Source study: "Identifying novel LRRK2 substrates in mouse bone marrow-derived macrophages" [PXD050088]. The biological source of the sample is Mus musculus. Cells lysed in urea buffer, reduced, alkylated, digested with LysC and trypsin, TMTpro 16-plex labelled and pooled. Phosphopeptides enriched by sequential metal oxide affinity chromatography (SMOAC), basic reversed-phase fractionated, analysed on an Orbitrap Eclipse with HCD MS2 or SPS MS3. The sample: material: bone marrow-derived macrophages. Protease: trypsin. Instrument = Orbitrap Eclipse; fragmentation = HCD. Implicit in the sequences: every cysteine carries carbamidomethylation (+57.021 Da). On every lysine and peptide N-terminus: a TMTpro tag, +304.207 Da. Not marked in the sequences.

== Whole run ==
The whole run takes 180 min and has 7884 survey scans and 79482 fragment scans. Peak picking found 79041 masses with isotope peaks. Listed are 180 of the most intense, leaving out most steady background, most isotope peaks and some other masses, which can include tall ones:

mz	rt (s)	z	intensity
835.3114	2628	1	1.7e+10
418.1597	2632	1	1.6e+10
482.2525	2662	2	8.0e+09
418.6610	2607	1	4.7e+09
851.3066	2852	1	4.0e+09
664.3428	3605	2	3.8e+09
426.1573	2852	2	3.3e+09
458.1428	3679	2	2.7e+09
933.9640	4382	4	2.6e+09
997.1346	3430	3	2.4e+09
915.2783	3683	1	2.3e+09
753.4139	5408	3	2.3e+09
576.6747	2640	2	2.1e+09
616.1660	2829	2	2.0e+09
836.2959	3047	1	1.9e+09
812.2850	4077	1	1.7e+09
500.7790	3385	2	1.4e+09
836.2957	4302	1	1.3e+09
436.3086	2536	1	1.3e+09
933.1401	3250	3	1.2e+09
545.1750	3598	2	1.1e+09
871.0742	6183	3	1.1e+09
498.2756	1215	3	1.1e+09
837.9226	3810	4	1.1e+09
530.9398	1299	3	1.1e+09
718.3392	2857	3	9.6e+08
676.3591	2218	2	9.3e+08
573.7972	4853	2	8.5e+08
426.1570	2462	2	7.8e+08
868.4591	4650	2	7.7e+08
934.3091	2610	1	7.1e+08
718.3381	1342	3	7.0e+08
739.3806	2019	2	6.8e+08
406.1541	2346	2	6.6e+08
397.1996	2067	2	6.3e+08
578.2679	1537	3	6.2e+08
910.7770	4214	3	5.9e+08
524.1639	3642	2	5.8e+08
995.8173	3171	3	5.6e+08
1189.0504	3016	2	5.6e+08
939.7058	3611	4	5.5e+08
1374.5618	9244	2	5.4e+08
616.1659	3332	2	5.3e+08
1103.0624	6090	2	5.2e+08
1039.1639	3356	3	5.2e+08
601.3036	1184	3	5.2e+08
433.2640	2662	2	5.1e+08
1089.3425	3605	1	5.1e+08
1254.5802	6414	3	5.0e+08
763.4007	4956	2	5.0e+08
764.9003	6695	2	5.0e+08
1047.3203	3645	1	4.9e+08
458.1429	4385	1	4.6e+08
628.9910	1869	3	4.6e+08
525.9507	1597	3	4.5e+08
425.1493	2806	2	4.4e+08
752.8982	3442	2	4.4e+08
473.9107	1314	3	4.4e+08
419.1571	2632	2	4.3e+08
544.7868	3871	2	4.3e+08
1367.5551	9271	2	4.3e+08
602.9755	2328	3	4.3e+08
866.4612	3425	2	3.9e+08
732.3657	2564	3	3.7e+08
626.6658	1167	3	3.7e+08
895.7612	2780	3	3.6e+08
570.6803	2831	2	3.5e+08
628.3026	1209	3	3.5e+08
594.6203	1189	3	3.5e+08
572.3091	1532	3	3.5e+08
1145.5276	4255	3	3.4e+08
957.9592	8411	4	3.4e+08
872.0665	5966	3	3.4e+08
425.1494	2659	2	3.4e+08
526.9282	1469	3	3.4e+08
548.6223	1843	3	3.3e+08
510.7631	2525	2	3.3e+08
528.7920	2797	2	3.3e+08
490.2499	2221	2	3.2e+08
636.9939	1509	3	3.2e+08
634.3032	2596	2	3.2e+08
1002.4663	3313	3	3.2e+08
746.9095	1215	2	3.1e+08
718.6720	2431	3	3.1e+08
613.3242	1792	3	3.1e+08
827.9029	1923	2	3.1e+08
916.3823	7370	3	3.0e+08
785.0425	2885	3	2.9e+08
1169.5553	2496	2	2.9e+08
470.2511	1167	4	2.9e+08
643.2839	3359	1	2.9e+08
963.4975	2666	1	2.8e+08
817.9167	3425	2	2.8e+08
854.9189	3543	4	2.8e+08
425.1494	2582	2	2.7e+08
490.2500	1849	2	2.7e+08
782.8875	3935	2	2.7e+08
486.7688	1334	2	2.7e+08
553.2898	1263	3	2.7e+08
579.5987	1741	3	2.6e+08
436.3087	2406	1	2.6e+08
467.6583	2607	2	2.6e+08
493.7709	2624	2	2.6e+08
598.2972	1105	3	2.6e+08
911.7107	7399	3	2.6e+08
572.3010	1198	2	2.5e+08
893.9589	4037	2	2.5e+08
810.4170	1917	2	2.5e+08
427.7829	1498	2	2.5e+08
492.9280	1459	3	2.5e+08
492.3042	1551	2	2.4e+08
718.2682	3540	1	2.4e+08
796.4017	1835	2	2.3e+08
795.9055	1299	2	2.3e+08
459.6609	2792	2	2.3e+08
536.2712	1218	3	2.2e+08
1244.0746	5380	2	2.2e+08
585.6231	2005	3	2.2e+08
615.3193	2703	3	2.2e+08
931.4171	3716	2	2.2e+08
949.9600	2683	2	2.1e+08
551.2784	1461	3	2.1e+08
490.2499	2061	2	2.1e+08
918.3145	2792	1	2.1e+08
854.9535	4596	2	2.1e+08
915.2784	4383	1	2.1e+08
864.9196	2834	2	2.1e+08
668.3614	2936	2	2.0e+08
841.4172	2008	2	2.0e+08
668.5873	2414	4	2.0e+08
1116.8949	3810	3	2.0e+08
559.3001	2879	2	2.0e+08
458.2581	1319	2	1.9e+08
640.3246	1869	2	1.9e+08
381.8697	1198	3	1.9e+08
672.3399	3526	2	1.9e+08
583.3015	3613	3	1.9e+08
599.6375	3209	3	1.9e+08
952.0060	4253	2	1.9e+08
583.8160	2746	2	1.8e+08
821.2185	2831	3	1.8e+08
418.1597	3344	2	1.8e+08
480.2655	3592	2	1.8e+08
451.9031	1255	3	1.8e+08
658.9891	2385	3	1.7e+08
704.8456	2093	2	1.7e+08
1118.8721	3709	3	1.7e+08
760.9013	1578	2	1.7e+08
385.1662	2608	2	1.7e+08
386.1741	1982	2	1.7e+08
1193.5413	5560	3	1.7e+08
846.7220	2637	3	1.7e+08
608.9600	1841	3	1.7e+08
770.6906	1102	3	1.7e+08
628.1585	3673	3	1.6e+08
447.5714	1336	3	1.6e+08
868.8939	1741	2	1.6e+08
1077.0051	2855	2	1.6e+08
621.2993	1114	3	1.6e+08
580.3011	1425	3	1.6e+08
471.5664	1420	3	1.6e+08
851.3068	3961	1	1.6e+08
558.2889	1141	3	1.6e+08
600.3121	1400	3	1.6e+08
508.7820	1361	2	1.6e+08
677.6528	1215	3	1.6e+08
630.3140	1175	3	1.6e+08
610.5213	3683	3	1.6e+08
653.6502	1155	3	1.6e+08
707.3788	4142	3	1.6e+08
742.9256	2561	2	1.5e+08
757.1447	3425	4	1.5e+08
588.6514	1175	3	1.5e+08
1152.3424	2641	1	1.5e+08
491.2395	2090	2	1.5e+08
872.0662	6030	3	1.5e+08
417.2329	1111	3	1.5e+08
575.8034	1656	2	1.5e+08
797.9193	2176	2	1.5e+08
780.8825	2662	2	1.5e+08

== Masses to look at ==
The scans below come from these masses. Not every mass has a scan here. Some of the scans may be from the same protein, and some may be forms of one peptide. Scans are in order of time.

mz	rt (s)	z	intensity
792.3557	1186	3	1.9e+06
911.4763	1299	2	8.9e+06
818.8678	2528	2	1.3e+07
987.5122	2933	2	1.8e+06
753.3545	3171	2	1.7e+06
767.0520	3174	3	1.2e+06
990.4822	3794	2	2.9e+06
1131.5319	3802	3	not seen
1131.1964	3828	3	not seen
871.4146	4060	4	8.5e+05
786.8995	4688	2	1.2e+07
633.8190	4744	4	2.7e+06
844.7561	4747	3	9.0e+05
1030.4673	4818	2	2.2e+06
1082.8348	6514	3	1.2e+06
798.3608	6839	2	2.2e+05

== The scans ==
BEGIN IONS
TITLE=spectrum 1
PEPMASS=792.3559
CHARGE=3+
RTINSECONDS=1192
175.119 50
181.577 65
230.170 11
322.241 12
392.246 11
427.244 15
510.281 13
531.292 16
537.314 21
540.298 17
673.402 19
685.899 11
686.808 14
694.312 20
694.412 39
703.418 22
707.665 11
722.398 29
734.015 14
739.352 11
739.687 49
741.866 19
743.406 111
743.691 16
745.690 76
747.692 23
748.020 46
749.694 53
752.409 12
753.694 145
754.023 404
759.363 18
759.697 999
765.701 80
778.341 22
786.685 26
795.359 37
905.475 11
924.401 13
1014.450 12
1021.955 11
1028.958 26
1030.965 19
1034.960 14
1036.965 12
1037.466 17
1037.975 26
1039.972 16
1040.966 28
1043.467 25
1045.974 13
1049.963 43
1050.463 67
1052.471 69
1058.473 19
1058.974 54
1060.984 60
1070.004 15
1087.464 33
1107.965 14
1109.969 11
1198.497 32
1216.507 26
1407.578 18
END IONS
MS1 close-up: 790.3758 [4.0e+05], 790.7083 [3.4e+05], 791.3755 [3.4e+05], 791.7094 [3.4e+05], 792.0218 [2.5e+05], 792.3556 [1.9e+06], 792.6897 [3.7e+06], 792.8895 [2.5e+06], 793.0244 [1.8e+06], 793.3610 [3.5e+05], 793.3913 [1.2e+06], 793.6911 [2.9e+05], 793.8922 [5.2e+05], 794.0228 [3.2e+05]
Peak assignments: 175.119 is y1; 694.312 is y8; 795.359 is y9; 924.401 is y10; 1087.464 is y11; 1216.507 is y12; 686.808 is y13^2+; 392.246 is b1; 1198.497 is y12-H2O; 905.475 is b7-H3PO4; 531.292 is b8-H3PO4^2+; 741.866 is b11-H3PO4^2+; 759.697 is p-H3PO4^3+; 786.685 is p-NH3^3+
Assignment: SSSRGGS[Phospho]REYETGGGSSSSR [0.75] / SS[Phospho]SRGGSREYETGGGSSSSR [0.05] / SSS[Phospho]RGGSREYETGGGSSSSR [0.05]
The site of the modification is ambiguous.
From: RNA-binding protein 15 (Rbm15, Q0VBL3)

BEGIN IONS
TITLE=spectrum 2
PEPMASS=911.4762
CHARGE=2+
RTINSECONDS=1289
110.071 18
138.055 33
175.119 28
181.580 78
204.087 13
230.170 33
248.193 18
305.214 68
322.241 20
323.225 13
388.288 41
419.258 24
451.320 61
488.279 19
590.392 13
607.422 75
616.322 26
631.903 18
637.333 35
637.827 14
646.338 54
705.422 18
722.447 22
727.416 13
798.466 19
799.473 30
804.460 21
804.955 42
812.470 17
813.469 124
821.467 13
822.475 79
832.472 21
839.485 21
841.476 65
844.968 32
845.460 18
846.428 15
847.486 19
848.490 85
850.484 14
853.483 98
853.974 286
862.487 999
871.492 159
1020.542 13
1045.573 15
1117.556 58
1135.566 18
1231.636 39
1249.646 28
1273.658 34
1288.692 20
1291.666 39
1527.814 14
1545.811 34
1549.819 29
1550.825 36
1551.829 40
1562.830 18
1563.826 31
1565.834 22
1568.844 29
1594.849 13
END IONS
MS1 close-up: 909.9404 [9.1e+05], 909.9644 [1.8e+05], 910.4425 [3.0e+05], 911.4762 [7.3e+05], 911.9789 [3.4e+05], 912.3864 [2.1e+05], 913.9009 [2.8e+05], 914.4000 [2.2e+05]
Peak assignments: 451.320 is y1; 607.422 is y2; 722.447 is y3; 419.258 is b1; 590.392 is y2-NH3; 705.422 is y3-NH3; 488.279 is b2-H3PO4; 646.338 is b4-H3PO4; 846.428 is b6-H3PO4; 1117.556 is b8-H3PO4; 1273.658 is b9-H3PO4; 637.333 is b9-H3PO4^2+; 862.487 is p-H3PO4^2+; 305.214 is whole tag
Assignment: NS[Phospho]ASAERDRK [0.60] / NSAS[Phospho]AERDRK [0.35]
The site of the modification is ambiguous.
From: RNA-binding protein 15 (Rbm15, Q0VBL3)

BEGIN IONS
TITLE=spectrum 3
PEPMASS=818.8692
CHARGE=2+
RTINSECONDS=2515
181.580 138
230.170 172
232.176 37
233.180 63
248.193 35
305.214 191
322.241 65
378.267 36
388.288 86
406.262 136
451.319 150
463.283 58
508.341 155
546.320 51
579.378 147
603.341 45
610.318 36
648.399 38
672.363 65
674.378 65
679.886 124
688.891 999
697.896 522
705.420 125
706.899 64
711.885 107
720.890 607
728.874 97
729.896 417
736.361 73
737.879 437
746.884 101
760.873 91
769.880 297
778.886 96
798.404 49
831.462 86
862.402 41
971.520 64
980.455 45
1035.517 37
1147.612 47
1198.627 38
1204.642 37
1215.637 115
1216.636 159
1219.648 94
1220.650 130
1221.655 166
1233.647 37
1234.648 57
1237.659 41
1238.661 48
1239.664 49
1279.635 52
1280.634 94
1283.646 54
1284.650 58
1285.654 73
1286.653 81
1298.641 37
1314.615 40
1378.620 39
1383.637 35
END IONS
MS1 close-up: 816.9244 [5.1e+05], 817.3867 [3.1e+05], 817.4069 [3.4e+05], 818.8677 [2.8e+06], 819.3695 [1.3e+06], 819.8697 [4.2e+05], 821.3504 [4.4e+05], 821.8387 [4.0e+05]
Peak assignments: 451.319 is y1; 508.341 is y2; 579.378 is y3; 406.262 is b1; 463.283 is b2; 610.318 is b3; 648.399 is y4-H3PO4; 705.420 is y5-H3PO4; 546.320 is b3-CH4SO; 603.341 is b4-CH4SO; 736.361 is b5-H3PO4; 378.267 is a1; 769.880 is p-H3PO4^2+; 305.214 is whole tag
Assignment: TGM[Oxidation]GS[Phospho]GS[Phospho]AGK [0.99]
From: C2 domain-containing protein 5 (C2cd5, Q7TPS5)

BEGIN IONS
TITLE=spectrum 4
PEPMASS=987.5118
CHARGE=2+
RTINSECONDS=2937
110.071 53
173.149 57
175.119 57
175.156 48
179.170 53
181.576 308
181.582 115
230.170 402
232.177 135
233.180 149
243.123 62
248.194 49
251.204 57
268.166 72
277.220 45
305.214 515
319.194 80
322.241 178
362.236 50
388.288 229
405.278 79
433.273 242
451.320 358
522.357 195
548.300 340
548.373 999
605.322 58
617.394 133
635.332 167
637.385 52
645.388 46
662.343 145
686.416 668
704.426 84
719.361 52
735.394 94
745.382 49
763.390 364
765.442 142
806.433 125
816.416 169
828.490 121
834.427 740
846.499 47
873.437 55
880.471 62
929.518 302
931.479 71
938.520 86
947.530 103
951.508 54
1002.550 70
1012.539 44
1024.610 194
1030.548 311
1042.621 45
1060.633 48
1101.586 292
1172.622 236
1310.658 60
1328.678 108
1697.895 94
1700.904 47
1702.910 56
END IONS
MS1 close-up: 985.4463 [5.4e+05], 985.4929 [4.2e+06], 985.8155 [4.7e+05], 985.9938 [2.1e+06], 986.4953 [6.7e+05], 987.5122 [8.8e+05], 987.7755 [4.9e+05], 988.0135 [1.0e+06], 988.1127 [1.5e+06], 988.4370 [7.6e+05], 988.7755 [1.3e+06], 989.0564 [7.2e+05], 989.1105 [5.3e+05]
Peak assignments: 451.320 is y1; 548.373 is y2; 873.437 is y5; 433.273 is b1; 548.300 is b2; 605.322 is b3; 662.343 is b4; 763.390 is b5; 834.427 is b6; 931.479 is b7; 1030.548 is b8; 1101.586 is b9; 1172.622 is b10; 617.394 is y3-H3PO4; 704.426 is y4-H3PO4; 846.499 is y6-H3PO4; 1042.621 is y8-H3PO4; 745.382 is b5-H2O; 816.416 is b6-H2O; 1012.539 is b8-H2O; 1328.678 is b12-H3PO4; 405.278 is a1; 735.394 is a5; 806.433 is a6; 1002.550 is a8; 938.520 is p-H3PO4^2+; 268.166 is int APV; 305.214 is whole tag
Assignment: QDGGTAPVAASS[Phospho]PK [0.98]
From: RNA-binding protein 15 (Rbm15, Q0VBL3)

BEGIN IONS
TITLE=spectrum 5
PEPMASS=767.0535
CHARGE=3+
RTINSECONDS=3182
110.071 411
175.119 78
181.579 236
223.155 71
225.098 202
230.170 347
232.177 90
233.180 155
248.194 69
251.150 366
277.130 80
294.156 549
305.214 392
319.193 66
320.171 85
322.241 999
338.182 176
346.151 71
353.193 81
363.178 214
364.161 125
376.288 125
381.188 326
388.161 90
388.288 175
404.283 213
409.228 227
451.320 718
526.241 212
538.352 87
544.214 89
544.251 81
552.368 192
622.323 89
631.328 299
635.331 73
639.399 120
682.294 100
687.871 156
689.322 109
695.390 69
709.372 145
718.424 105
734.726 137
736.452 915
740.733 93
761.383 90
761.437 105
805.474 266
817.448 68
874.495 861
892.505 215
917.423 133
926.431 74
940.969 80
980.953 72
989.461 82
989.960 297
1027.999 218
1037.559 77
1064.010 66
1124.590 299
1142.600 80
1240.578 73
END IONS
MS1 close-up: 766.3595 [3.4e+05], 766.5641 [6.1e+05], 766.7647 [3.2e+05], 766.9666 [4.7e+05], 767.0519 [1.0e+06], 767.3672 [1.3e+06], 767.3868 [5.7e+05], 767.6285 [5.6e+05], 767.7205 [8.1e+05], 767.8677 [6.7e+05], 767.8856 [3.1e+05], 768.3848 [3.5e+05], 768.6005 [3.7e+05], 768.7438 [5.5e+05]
Peak assignments: 451.320 is y1; 552.368 is y2; 639.399 is y3; 736.452 is y4; 1240.578 is y8; 689.322 is y9^2+; 805.474 is y5-H3PO4; 892.505 is y6-H3PO4; 1142.600 is y8-H3PO4; 635.331 is b4-H2O; 761.383 is p-NH3^3+; 320.171 is int LHS-H2O; 338.182 is int LHS; 388.161 is int HSY; 110.071 is Imm-H; 305.214 is whole tag
Assignment: SSSSRLHSYSS[Phospho]PSTK [0.70] / SSSSRLHSYS[Phospho]SPSTK [0.05] / something else [0.25]
The site of the modification is ambiguous.
From: RNA-binding protein 15 (Rbm15, Q0VBL3), if the peptide is right

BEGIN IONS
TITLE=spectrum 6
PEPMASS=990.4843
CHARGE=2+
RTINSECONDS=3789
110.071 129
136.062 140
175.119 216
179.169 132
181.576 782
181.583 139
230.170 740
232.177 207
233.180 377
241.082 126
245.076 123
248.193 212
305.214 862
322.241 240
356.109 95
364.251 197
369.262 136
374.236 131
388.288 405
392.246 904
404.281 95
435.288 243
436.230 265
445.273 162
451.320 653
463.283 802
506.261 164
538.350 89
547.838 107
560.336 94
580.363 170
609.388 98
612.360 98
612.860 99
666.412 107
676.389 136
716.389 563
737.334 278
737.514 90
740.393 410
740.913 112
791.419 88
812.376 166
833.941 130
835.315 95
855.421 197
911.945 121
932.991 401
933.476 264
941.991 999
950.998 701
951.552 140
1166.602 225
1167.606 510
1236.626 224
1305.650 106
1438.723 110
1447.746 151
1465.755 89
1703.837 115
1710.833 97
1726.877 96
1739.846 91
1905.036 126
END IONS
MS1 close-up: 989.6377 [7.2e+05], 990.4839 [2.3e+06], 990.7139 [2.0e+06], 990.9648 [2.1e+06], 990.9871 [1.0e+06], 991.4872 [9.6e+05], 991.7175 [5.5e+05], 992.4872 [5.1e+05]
Peak assignments: 451.320 is y1; 580.363 is y2; 740.393 is y3; 855.421 is y4; 1166.602 is y7; 392.246 is b1; 463.283 is b2; 560.336 is b3; 445.273 is b2-H2O; 716.389 is b5-H3PO4; 364.251 is a1; 435.288 is a2; 305.214 is whole tag
Assignment: SAPSS[Phospho]PTLDCEK [0.70] / SAPS[Phospho]SPTLDCEK [0.25]
The site of the modification is ambiguous.
From: Nuclear distribution protein nudE-like 1 (Ndel1, Q9ERR1)

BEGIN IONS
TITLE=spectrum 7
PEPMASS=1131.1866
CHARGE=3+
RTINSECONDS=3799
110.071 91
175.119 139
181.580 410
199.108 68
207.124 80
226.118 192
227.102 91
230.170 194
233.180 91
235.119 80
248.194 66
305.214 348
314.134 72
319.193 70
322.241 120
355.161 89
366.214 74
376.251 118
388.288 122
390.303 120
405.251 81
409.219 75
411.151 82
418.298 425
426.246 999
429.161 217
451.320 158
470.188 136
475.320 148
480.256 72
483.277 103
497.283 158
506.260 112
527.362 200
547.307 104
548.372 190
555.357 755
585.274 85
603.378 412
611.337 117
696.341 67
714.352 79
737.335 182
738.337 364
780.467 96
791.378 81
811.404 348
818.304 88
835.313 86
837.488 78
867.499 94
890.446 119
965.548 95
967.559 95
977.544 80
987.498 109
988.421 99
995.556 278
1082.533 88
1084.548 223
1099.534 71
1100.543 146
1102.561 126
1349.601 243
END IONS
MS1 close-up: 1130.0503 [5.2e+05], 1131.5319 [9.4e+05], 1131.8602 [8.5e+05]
Peak assignments: 175.119 is y1; 497.283 is y5; 811.404 is y8; 376.251 is b1; 475.320 is b2; 603.378 is b3; 837.488 is b5; 965.548 is b6; 483.277 is b6^2+; 547.307 is b7^2+; 611.337 is b8^2+; 480.256 is y5-NH3; 1349.601 is y13-H3PO4; 226.118 is int GPA; 355.161 is int EQP; 110.071 is Imm-H; 305.214 is whole tag
Assignment: AVQPHQQQM[Oxidation]FGEELPES[Phospho]QDGEQPGPAR isolated at M+1 [0.90]
From: RNA polymerase II subunit A C-terminal domain phosphatase (Ctdp1, Q7TSG2)

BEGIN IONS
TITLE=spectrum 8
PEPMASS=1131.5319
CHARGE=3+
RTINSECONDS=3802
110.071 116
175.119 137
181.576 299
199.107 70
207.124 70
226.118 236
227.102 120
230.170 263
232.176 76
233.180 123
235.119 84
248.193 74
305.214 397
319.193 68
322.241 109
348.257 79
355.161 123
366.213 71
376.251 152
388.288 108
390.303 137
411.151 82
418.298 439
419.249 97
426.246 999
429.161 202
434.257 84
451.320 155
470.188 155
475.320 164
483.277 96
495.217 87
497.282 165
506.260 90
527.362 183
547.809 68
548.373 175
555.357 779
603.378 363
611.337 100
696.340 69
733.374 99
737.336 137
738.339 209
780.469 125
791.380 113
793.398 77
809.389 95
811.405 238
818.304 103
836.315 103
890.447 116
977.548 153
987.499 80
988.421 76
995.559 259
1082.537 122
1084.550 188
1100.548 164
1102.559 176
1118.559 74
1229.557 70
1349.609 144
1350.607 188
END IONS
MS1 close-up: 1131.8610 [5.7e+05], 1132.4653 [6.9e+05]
Peak assignments: 175.119 is y1; 497.282 is y5; 811.405 is y8; 376.251 is b1; 475.320 is b2; 603.378 is b3; 419.249 is b5^2+; 483.277 is b6^2+; 611.337 is b8^2+; 793.398 is y8-H2O; 1349.609 is y13-H3PO4; 348.257 is a1; 110.071 is Imm-H; 305.214 is whole tag; 1350.607 is y13-H3PO4 M+1
Assignment: AVQPHQQQM[Oxidation]FGEELPES[Phospho]QDGEQPGPAR isolated at M+2 [0.85] / something else [0.15]
From: RNA polymerase II subunit A C-terminal domain phosphatase (Ctdp1, Q7TSG2)

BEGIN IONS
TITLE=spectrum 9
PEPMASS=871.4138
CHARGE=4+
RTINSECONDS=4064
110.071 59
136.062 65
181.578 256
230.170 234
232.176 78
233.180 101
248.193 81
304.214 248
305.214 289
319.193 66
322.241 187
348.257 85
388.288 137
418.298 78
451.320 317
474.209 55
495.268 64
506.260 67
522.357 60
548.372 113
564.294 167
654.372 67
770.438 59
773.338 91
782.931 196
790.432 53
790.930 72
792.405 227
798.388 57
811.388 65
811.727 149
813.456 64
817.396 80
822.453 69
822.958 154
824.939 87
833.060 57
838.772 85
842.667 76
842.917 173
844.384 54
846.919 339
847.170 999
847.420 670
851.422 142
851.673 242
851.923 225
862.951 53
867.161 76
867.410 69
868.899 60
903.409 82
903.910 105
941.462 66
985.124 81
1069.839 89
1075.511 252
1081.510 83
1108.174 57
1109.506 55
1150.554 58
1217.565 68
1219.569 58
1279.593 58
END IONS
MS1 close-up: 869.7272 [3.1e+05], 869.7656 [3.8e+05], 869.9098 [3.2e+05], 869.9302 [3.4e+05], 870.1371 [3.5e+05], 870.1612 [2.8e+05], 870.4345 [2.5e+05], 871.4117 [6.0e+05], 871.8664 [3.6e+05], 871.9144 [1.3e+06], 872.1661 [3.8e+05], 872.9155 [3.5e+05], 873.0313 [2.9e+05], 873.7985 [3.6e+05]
Peak assignments: 451.320 is y1; 304.214 is y2^2+; 790.432 is y12^2+; 564.294 is b3; 792.405 is b5; 1150.554 is b8; 1279.593 is b9; 811.388 is b12^2+; 868.899 is b13^2+; 824.939 is y13-H3PO4^2+; 903.409 is b14-H3PO4^2+; 846.919 is p-H3PO4^4+; 867.161 is p-NH3^4+; 305.214 is whole tag; 790.930 is y12^2+ M+1; 847.170 is p-H3PO4^4+ M+1; 847.420 is p-H3PO4^4+ M+2; 867.410 is p-NH3^4+ M+1; 903.910 is b14-H3PO4^2+ M+1
Assignment: GSDLDTQEEGERDS[Phospho]LCGLGNGSVDRK [0.85] / something else [0.15]
From: RNA polymerase II subunit A C-terminal domain phosphatase (Ctdp1, Q7TSG2)

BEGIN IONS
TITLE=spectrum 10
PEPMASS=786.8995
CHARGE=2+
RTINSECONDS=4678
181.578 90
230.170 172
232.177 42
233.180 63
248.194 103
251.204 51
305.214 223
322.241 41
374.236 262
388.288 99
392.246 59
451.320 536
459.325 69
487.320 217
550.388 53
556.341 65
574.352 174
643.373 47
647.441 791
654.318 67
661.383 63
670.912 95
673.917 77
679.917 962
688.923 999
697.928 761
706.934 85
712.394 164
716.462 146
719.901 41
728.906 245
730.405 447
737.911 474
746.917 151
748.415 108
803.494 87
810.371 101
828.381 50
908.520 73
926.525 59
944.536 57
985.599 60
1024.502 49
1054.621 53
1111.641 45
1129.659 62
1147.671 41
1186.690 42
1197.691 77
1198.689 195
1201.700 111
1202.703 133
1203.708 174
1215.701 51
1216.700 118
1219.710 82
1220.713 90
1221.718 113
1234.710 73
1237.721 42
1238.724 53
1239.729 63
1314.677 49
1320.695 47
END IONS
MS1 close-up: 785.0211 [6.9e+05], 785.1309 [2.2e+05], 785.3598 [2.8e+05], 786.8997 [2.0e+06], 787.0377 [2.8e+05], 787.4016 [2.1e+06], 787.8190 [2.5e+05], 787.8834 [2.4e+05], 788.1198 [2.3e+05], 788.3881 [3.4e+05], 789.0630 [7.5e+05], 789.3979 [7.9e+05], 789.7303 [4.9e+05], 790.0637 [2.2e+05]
Peak assignments: 451.320 is y1; 550.388 is y2; 647.441 is y3; 716.462 is y4-H3PO4; 803.494 is y5-H3PO4; 487.320 is b2-H3PO4; 574.352 is b3-H3PO4; 654.318 is b3-H2O; 661.383 is b4-H3PO4; 828.381 is b5-H3PO4; 1024.502 is b7-H3PO4; 737.911 is p-H3PO4^2+; 305.214 is whole tag
Assignment: S[Phospho]LSSS[Phospho]PVK [0.65] / SLS[Phospho]SS[Phospho]PVK [0.35]
The site of the modification is ambiguous.
From: Cdc42 effector protein 4 (Cdc42ep4, Q9JM96)

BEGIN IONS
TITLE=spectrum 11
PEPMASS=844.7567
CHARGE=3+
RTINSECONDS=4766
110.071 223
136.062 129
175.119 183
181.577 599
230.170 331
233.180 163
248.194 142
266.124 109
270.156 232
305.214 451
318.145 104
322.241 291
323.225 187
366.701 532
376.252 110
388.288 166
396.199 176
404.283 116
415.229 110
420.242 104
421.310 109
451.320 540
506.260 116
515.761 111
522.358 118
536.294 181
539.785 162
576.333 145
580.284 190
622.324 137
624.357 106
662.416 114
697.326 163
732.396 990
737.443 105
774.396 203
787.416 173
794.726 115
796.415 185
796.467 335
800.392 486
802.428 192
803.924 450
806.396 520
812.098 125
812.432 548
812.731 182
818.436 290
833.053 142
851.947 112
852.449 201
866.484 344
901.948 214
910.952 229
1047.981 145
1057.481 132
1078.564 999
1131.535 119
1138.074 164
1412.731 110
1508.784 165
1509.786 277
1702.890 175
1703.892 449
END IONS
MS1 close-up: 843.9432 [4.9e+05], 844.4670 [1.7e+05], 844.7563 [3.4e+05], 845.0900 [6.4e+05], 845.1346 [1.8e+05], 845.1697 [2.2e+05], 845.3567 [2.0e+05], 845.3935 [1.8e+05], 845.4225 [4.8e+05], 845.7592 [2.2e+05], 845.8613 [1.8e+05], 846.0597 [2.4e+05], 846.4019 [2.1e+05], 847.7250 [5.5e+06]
Peak assignments: 175.119 is y1; 624.357 is y5; 737.443 is y6; 866.484 is y7; 1078.564 is y9; 539.785 is y9^2+; 1508.784 is y13; 1702.890 is y15; 851.947 is y15^2+; 420.242 is b1; 732.396 is b4-H3PO4; 366.701 is b4-H3PO4^2+; 415.229 is b5-H3PO4^2+; 622.324 is b9-H3PO4^2+; 812.098 is p-H3PO4^3+; 318.145 is int PGY; 110.071 is Imm-H; 305.214 is whole tag; 852.449 is y15^2+ M+1; 1509.786 is y13 M+1
Assignment: DRSS[Phospho]PPPGYIPDELHQIAR [0.95]
From: mitogen-activated protein kinase kinase kinase (Map3k2, G5E8L8)

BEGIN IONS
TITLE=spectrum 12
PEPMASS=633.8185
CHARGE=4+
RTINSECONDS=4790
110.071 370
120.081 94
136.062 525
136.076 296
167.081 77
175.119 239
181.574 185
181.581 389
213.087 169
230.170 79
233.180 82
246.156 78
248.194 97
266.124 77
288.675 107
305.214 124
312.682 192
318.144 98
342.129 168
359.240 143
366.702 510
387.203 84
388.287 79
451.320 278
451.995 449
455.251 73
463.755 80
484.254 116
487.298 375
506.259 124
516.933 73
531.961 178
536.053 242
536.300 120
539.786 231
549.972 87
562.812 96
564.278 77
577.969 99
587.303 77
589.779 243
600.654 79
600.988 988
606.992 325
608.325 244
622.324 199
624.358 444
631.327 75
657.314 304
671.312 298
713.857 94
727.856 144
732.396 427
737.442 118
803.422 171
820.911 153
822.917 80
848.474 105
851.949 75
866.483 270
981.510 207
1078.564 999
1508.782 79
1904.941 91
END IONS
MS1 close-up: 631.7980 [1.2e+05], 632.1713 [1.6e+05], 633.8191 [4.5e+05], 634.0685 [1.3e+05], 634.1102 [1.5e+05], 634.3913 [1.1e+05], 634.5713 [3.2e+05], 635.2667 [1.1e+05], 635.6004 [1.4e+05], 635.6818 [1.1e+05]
The same neutral mass as scan 11, in a different charge state and at about the same time. Recurring here: that scan's y1, y5, y6, y7, y9, y9^2+, y13 and y15^2+.
Peak assignments: 175.119 is y1; 246.156 is y2; 359.240 is y3; 487.298 is y4; 624.358 is y5; 312.682 is y5^2+; 737.442 is y6; 866.483 is y7; 981.510 is y8; 1078.564 is y9; 539.786 is y9^2+; 1508.782 is y13; 803.422 is y14^2+; 851.949 is y15^2+; 288.675 is b2^2+; 589.779 is b8^2+; 671.312 is b9^2+; 727.856 is b10^2+; 848.474 is y7-H2O; 732.396 is b4-H3PO4; 366.702 is b4-H3PO4^2+; 463.755 is b6-H3PO4^2+; 622.324 is b9-H3PO4^2+; 213.087 is int PD; 266.124 is int HQ; 318.144 is int PGY; 342.129 is int PDE; 110.071 is Imm-H; 136.076 is Imm-Y; 305.214 is whole tag
Assignment: DRSS[Phospho]PPPGYIPDELHQIAR [0.85] / DRS[Phospho]SPPPGYIPDELHQIAR [0.10]
The site of the modification is ambiguous.
From: mitogen-activated protein kinase kinase kinase (Map3k2, G5E8L8)

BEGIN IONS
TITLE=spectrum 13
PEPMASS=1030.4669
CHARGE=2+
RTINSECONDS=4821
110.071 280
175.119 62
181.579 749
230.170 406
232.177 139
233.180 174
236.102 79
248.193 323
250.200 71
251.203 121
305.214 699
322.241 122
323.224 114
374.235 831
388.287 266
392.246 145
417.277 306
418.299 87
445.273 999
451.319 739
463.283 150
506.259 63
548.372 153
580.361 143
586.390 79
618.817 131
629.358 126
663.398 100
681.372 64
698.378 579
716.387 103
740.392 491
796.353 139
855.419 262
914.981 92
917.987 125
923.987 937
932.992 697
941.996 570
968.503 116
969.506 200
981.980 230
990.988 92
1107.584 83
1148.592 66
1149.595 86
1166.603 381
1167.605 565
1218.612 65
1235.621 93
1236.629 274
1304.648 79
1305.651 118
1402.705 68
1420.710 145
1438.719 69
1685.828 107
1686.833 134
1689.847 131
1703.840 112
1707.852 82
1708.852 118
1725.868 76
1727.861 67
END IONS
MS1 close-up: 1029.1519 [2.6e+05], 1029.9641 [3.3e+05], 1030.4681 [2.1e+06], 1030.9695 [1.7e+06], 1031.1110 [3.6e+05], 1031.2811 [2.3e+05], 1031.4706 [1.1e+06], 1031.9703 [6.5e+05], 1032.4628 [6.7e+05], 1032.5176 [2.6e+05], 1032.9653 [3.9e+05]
Peak assignments: 451.319 is y1; 580.361 is y2; 740.392 is y3; 855.419 is y4; 968.503 is y5; 1166.603 is y7; 392.246 is b1; 463.283 is b2; 1148.592 is y7-H2O; 1235.621 is y8-H3PO4; 445.273 is b2-H2O; 629.358 is b4-H3PO4; 796.353 is b5-H3PO4; 305.214 is whole tag; 1149.595 is y7-H2O M+1
Assignment: SAPS[Phospho]S[Phospho]PTLDCEK [0.95]
From: Nuclear distribution protein nudE-like 1 (Ndel1, Q9ERR1)

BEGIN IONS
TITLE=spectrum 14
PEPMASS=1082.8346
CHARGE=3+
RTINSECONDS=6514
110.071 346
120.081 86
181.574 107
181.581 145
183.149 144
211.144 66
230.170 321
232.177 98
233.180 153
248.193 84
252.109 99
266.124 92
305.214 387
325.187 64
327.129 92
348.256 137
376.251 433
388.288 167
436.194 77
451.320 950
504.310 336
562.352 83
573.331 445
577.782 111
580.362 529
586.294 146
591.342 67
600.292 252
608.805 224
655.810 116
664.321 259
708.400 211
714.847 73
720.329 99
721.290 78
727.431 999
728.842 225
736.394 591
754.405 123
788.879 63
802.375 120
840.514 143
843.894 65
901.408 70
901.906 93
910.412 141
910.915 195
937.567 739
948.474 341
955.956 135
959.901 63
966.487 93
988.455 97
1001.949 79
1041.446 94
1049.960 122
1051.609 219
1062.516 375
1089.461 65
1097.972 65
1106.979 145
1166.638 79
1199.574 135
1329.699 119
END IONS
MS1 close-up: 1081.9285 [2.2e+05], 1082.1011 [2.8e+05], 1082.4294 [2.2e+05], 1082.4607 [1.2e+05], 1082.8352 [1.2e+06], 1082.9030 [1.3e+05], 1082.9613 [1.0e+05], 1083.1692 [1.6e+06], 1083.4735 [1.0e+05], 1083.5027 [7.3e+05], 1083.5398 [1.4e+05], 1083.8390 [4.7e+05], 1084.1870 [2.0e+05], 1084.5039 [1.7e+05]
Peak assignments: 451.320 is y1; 580.362 is y2; 727.431 is y3; 840.514 is y4; 937.567 is y5; 1051.609 is y6; 1166.638 is y7; 1329.699 is y8; 376.251 is b1; 504.310 is b2; 562.352 is y2-H2O; 573.331 is b3-H3PO4; 736.394 is b4-H3PO4; 948.474 is b6-H3PO4; 1062.516 is b7-H3PO4; 1199.574 is b8-H3PO4; 600.292 is b8-H3PO4^2+; 664.321 is b9-H3PO4^2+; 728.842 is b10-H3PO4^2+; 802.375 is b11-H3PO4^2+; 910.412 is b13-H3PO4^2+; 348.256 is a1; 183.149 is int PI-CO; 211.144 is int PI; 252.109 is int NH; 266.124 is int HQ; 325.187 is int NPI; 327.129 is int PDN; 721.290 is int PDNHQE; 110.071 is Imm-H; 120.081 is Imm-F; 305.214 is whole tag; 910.915 is b13-H3PO4^2+ M+1
Assignment: AQS[Phospho]YPDNHQEFTDYDNPIFEK [0.99]
From: mitogen-activated protein kinase kinase kinase (Map3k2, G5E8L8)

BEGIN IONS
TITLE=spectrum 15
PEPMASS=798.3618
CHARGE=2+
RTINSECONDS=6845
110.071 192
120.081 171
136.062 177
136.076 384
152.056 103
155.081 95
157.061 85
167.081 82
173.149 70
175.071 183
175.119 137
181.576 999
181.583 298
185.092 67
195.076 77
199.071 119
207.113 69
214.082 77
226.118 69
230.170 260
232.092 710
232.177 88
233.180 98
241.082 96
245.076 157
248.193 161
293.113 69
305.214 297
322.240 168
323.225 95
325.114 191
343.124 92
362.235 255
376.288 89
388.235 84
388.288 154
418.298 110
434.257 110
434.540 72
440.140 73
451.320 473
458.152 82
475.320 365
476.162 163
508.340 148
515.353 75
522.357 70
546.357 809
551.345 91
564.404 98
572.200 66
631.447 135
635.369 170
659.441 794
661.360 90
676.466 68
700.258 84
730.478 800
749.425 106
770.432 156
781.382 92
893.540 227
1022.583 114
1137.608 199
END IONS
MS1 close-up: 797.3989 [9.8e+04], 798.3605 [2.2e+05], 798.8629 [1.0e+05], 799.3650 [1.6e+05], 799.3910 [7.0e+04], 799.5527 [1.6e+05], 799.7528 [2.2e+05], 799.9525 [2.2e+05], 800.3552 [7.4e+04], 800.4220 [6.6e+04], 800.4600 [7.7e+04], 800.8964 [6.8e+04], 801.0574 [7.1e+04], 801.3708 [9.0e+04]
Peak assignments: 362.235 is b1; 475.320 is b2; 546.357 is b3; 659.441 is b4; 730.478 is b5; 893.540 is b6; 1022.583 is b7; 1137.608 is b8; 175.071 is y2-H3PO4; 232.092 is y3-H3PO4; 476.162 is y5-H3PO4; 631.447 is a4; 245.076 is int ED; 293.113 is int YE; 136.076 is Imm-Y; 305.214 is whole tag
Assignment: GIAIAYEDEGS[Phospho]S [0.60] / GIAIAYEDEGSS[Phospho] [0.40]
The site of the modification is ambiguous.
From: 2-(3-amino-3-carboxypropyl)histidine synthase subunit 2 (Dph2, Q9CR25)

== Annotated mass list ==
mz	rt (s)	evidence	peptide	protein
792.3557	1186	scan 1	SSSRGGS[Phospho]REYETGGGSSSSR (site uncertain)	Rbm15
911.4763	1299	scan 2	NS[Phospho]ASAERDRK (site uncertain)	Rbm15
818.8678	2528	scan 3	TGM[Oxidation]GS[Phospho]GS[Phospho]AGK	C2cd5
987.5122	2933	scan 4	QDGGTAPVAASS[Phospho]PK	Rbm15
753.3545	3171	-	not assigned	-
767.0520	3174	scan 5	SSSSRLHSYSS[Phospho]PSTK (uncertain)	Rbm15, if the peptide is right
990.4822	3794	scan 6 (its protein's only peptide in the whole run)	SAPSS[Phospho]PTLDCEK (site uncertain)	Ndel1 (rests on one peptide)
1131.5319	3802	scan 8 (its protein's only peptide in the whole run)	AVQPHQQQM[Oxidation]FGEELPES[Phospho]QDGEQPGPAR isolated at M+2	Ctdp1 (rests on one peptide)
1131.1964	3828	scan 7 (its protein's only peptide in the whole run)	AVQPHQQQM[Oxidation]FGEELPES[Phospho]QDGEQPGPAR isolated at M+1	Ctdp1 (rests on one peptide)
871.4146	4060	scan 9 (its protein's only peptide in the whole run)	GSDLDTQEEGERDS[Phospho]LCGLGNGSVDRK	Ctdp1 (rests on one peptide)
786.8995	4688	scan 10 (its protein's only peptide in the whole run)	S[Phospho]LSSS[Phospho]PVK (site uncertain)	Cdc42ep4 (rests on one peptide)
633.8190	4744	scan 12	DRSS[Phospho]PPPGYIPDELHQIAR (site uncertain)	Map3k2
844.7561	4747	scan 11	DRSS[Phospho]PPPGYIPDELHQIAR	Map3k2
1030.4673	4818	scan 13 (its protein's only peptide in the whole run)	SAPS[Phospho]S[Phospho]PTLDCEK	Ndel1 (rests on one peptide)
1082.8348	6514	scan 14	AQS[Phospho]YPDNHQEFTDYDNPIFEK	Map3k2
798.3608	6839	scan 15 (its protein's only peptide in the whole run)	GIAIAYEDEGS[Phospho]S (site uncertain)	Dph2 (rests on one peptide)

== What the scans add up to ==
- Scans 1, 2 and 4: 3 peptides of RNA-binding protein 15 (Rbm15, Q0VBL3). These scans cover residues 102-121, 722-731 and 771-784 of its 962 residues. Scan 5 may belong here too.
- Scans 7, 8 and 9: 2 peptides of RNA polymerase II subunit A C-terminal domain phosphatase (Ctdp1, Q7TSG2). These scans cover residues 517-542 and 798-824 of its 960 residues.
- Scans 11, 12 and 14: 2 peptides of mitogen-activated protein kinase kinase kinase (Map3k2, G5E8L8). These scans cover residues 161-179 and 237-257 of its 619 residues.